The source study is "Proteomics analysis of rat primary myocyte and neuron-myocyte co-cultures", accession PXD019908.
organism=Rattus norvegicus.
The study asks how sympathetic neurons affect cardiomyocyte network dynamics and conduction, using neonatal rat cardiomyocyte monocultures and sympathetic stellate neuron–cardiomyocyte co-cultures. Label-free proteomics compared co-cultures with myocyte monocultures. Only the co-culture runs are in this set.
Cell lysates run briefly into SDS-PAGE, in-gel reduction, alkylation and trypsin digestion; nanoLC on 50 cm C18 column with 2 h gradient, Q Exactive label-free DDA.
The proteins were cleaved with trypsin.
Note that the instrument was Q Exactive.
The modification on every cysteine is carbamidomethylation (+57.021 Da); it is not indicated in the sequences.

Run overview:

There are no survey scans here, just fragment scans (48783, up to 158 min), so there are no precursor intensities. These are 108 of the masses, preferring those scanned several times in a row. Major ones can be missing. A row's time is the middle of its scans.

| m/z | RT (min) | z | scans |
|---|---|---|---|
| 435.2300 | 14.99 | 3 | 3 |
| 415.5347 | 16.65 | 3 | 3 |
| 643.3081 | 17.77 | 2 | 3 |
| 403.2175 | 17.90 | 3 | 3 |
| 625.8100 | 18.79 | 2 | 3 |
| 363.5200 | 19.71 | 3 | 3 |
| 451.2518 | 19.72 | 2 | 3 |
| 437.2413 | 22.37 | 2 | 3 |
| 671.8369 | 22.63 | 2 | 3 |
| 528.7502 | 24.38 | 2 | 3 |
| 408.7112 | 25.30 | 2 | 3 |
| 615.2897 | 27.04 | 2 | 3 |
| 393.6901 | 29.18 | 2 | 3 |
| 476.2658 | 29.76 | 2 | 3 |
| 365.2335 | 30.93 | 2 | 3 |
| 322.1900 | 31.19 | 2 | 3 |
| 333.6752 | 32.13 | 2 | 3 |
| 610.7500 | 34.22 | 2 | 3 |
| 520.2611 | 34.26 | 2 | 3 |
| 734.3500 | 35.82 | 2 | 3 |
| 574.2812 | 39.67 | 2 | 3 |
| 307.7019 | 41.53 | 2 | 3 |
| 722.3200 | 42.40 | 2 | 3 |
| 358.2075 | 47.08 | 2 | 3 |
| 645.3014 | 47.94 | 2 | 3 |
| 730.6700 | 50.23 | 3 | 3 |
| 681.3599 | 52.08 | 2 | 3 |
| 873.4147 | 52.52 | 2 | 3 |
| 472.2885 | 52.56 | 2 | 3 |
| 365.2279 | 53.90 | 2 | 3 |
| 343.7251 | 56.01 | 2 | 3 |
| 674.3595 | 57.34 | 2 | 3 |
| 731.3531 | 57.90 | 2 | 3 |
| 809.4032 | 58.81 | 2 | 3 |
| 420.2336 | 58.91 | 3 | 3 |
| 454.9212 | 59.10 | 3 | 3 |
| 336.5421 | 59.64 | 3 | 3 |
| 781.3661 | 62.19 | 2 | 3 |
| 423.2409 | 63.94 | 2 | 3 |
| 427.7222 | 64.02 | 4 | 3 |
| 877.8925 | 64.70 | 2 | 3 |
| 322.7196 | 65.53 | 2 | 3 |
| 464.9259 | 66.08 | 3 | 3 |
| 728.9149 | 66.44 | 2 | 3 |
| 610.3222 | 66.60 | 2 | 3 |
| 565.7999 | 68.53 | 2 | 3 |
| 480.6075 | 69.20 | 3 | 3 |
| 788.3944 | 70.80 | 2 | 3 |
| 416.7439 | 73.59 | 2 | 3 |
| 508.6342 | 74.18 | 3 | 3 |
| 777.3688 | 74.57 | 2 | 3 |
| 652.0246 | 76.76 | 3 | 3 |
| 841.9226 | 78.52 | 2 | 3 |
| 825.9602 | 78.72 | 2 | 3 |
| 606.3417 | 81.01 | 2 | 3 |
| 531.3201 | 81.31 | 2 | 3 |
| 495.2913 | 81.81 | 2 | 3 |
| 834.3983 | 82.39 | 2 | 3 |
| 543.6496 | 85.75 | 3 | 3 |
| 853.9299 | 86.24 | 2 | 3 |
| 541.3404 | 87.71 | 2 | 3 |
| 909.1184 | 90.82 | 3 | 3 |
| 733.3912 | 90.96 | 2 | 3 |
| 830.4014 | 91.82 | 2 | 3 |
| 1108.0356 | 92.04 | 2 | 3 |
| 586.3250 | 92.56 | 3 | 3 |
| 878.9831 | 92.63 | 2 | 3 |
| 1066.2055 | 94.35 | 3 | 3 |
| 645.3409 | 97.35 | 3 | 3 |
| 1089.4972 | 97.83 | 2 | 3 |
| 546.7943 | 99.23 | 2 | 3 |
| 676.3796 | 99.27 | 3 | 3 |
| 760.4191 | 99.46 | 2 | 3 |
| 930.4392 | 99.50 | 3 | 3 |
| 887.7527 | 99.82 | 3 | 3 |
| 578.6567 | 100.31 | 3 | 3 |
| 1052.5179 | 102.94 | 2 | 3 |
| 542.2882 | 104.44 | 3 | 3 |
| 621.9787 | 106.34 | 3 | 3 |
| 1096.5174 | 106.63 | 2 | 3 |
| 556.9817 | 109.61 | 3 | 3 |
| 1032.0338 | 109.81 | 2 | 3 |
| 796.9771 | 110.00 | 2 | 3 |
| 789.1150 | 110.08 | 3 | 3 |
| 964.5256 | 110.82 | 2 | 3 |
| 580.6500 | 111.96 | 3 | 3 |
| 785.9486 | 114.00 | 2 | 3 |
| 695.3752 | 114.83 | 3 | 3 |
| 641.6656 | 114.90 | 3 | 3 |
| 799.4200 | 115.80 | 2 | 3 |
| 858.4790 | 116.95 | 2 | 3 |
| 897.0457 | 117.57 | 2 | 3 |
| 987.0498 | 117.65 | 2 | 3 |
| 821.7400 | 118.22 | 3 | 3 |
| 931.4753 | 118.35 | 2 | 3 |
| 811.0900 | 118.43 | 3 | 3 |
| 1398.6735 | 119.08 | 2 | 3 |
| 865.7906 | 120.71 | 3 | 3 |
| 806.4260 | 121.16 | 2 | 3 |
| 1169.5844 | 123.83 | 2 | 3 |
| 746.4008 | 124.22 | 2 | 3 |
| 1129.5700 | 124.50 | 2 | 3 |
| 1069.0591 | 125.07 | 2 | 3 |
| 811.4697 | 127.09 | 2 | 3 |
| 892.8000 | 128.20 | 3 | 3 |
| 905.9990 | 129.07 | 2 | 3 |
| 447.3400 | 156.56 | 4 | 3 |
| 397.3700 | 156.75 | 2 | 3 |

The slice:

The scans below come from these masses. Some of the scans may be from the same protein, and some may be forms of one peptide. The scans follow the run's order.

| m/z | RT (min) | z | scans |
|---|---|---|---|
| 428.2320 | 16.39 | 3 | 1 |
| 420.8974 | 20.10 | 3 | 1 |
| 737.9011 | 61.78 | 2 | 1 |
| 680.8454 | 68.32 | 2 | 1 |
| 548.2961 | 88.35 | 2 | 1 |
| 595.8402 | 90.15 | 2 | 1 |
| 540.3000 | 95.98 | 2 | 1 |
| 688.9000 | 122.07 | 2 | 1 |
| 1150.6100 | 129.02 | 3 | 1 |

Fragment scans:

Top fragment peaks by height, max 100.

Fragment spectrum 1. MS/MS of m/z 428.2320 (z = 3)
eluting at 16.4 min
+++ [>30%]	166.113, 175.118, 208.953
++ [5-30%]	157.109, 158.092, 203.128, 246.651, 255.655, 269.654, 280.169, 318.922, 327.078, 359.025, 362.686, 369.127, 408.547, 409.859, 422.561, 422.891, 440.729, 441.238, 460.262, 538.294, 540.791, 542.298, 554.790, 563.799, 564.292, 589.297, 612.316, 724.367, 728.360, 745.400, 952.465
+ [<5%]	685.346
Peptide call: EK[Trimethyl]THGEVERR
Assignment confidence: fairly confident, 85%
Close rivals: other (doubtful, 15%)
Protein: Transitional endoplasmic reticulum ATPase (Vcp, P46462)
Peak assignments: 157.109 [y1-H2O+], 158.092 [y1-NH3+], 166.113 [y2++], 175.118 [y1+], 269.654 [b4++], 280.169 [y4++], 362.686 [b6++], 422.561 [p-NH3+++], 460.262 [y3+], 538.294 [b4+], 542.298 [y4-NH3+], 554.790 [b9++], 724.367 [b6+], 728.360 [y6-NH3+], 745.400 [y6+], 952.465 [b8+]

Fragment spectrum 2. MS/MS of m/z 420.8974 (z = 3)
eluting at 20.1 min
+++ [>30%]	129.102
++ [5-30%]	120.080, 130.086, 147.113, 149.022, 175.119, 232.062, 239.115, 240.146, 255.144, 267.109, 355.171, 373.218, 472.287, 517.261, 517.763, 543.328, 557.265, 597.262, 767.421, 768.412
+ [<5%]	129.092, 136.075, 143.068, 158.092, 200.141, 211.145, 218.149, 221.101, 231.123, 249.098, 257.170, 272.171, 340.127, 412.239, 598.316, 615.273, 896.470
Peptide call: VKHESHAVTPR
Assignment confidence: confident, 99%
Close rivals: none
Protein: Activating signal cointegrator 1 complex subunit 3 (Ascc3, F1LPQ2)
Peak assignments: 158.092 [y1-NH3+], 175.119 [y1+], 211.145 [b2-NH3+], 255.144 [y2-NH3+], 272.171 [y2+], 373.218 [y3+], 472.287 [y4+], 517.261 [y9++], 543.328 [y5+], 767.421 [y7+], 896.470 [y8+]

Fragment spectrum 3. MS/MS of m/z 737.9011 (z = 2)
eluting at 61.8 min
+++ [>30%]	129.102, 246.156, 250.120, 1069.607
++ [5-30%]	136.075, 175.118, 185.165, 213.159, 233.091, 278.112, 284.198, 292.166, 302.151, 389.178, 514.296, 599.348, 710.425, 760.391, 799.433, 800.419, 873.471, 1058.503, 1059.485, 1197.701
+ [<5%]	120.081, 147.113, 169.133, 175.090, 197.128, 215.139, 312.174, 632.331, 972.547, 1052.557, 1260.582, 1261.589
Peptide call: NYKPVLQTIGDAR
Assignment confidence: confident, 99%
Close rivals: none
Protein: Neutral cholesterol ester hydrolase 1 (Nceh1, B2GV54)
Peak assignments: 136.075 [Imm-Y], 169.133 [int(PV-CO)], 175.118 [y1+], 185.165 [int(VL-CO)], 197.128 [int(PV)], 213.159 [int(VL)], 215.139 [int(TI)], 246.156 [y2+], 250.120 [a2+], 278.112 [b2+], 292.166 [int(YK)], 389.178 [b3-NH3+], 599.348 [y11++], 632.331 [y6+], 760.391 [y7+], 873.471 [y8+], 972.547 [y9+], 1052.557 [y10-NH3+], 1069.607 [y10+], 1197.701 [y11+]

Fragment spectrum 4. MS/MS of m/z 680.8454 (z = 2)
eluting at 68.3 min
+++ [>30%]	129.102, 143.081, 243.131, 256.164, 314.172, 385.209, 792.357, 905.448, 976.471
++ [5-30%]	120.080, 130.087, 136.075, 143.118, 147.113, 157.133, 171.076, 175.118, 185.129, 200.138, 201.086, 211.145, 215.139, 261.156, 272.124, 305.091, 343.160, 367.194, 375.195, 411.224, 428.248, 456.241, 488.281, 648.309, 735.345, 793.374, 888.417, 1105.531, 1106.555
Peptide call: AALEALGSCLNNK
Assignment confidence: confident, 99%
Close rivals: none
Protein: Serine hydroxymethyltransferase (Shmt2, A6HQW0)
Peak assignments: 129.102 [y1-H2O+], 130.087 [y1-NH3+], 143.081 [b2+], 147.113 [y1+], 157.133 [int(AL-CO)], 185.129 [int(AL)], 201.086 [int(EA)], 215.139 [int(LE-CO)], 243.131 [int(LE)], 256.164 [b3+], 261.156 [y2+], 305.091 [int(GSC)], 314.172 [int(ALE)], 367.194 [b4-H2O+], 375.195 [y3+], 385.209 [b4+], 428.248 [a5+], 456.241 [b5+], 488.281 [y4+], 648.309 [y5+], 735.345 [y6+], 792.357 [y7+], 888.417 [y8-NH3+], 905.448 [y8+], 976.471 [y9+], 1105.531 [y10+]

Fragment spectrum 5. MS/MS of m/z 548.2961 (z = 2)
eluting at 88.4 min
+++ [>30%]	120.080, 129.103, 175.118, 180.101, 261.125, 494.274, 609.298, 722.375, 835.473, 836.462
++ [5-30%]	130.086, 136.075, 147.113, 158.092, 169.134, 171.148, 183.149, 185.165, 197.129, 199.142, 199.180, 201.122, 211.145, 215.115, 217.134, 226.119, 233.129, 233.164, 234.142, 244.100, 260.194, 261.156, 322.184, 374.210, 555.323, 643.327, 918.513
Peptide call: LM[Oxidation]LLDATFR
Assignment confidence: confident, 99%
Close rivals: none
Protein: Neutral cholesterol ester hydrolase 1 (Nceh1, B2GV54)
Peak assignments: 120.080 [Imm-F], 158.092 [y1-NH3+], 175.118 [y1+], 197.129 [b2-CH4SO+], 233.129 [a2+], 261.125 [b2+], 322.184 [y2+], 374.210 [b3+], 494.274 [y4+], 609.298 [y5+], 722.375 [y6+], 835.473 [y7+]

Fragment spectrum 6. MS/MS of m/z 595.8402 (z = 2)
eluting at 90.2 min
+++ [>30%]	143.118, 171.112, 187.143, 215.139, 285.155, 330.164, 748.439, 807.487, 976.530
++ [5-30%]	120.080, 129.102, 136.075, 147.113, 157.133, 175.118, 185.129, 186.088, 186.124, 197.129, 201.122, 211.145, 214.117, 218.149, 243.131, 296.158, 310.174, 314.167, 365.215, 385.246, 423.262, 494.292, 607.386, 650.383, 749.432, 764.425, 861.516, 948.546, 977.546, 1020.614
Peptide call: ELALNTALFAK
Assignment confidence: fairly confident, 95%
Close rivals: none
Protein: Sorting nexin-1 (Snx1, Q99N27)
Peak assignments: 120.080 [Imm-F], 129.102 [y1-H2O+], 147.113 [y1+], 201.122 [y2-NH3+], 215.139 [a2+], 218.149 [y2+], 243.131 [b2+], 296.158 [b3-H2O+], 314.167 [b3+], 365.215 [y3+], 650.383 [y6+], 764.425 [y7+], 948.546 [y9+]

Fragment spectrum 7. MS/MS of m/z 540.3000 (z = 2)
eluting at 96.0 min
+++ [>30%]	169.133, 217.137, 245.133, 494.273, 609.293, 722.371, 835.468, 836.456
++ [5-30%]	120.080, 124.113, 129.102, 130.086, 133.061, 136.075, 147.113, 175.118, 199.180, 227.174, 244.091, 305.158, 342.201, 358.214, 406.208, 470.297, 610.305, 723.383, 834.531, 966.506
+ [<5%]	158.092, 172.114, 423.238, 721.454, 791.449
Relative to scan 5, this peptide measures about 15.99 Da lighter. The peaks in common include that scan's y1+, y4+, y5+, y6+ and y7+. Moved by the same mass: that scan's b2+ to 245.133, b3+ to 358.214.
Peptide call: LMLLDATFR
Assignment confidence: confident, 99%
Close rivals: none
Protein: Neutral cholesterol ester hydrolase 1 (Nceh1, B2GV54)
Peak assignments: 120.080 [Imm-F], 158.092 [y1-NH3+], 175.118 [y1+], 199.180 [int(LL-CO)], 217.137 [a2+], 227.174 [int(LL)], 245.133 [b2+], 305.158 [y5++], 342.201 [int(LLD)], 358.214 [b3+], 406.208 [y3-NH3+], 423.238 [y3+], 494.273 [y4+], 609.293 [y5+], 722.371 [y6+], 835.468 [y7+], 966.506 [y8+]

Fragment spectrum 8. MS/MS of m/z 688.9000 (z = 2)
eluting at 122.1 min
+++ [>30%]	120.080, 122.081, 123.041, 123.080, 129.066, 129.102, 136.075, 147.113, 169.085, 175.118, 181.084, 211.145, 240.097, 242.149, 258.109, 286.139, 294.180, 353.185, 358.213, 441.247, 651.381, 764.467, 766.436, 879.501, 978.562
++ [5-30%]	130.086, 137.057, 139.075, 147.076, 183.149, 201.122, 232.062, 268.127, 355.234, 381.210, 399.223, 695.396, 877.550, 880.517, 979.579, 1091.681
Peptide call: SPTLVIAYLMLR
Assignment confidence: fairly confident, 95%
Close rivals: none
Protein: Dual specificity protein phosphatase (Dusp3, A0ABK0LDS2)
Peak assignments: 136.075 [Imm-Y], 175.118 [y1+], 268.127 [b3-H2O+], 286.139 [b3+], 358.213 [int(LML)], 381.210 [b4-H2O+], 399.223 [b4+], 695.396 [y5+], 766.436 [y6+], 879.501 [y7+], 978.562 [y8+], 1091.681 [y9+]
Further peaks fit a co-eluting peptide: EQLQLLPLFFK/2 at m/z 688.40, with 147.113 [y1+], 258.109 [b2+], 294.180 [y2+], 441.247 [y3+], 651.381 [y5+], 764.467 [y6+], 877.550 [y7+]

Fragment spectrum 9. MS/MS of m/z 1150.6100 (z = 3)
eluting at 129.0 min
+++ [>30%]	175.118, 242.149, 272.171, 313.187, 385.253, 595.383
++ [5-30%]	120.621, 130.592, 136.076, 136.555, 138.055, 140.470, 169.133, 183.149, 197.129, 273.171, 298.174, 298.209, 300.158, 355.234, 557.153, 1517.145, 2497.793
Peptide call: LQALIYPVLQALDFNTPSYQQSM[Oxidation]NTPILPR selected as M+2
Assignment confidence: tentative, 45%
Close rivals: other (tentative, 55%)
Protein: Neutral cholesterol ester hydrolase 1 (Nceh1, B2GV54), if the peptide is right
Peak assignments: 136.076 [Imm-Y], 169.133 [int(PV-CO)], 175.118 [y1+], 197.129 [int(PV)], 242.149 [b2+], 272.171 [y2+], 313.187 [b3+], 385.253 [y3+], 595.383 [y5+]

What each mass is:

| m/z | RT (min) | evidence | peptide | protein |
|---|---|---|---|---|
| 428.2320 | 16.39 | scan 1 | EK[Trimethyl]THGEVERR | Vcp |
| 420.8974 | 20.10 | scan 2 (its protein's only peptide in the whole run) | VKHESHAVTPR | Ascc3 (rests on one peptide) |
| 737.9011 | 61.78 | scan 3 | NYKPVLQTIGDAR | Nceh1 |
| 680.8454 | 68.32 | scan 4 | AALEALGSCLNNK | Shmt2 |
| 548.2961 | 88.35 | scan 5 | LM[Oxidation]LLDATFR | Nceh1 |
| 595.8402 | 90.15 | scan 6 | ELALNTALFAK | Snx1 |
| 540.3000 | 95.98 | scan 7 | LMLLDATFR | Nceh1 |
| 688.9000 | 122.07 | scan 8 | SPTLVIAYLMLR | Dusp3 |
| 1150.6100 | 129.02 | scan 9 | LQALIYPVLQALDFNTPSYQQSM[Oxidation]NTPILPR selected as M+2 (only a guess) | Nceh1, if the peptide is right |

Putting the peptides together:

- Scans 3, 5 and 7: 2 peptides of Neutral cholesterol ester hydrolase 1 (Nceh1, B2GV54). These scans cover residues 33-41 and 299-311 of its 408 residues. Scan 9 may belong here too.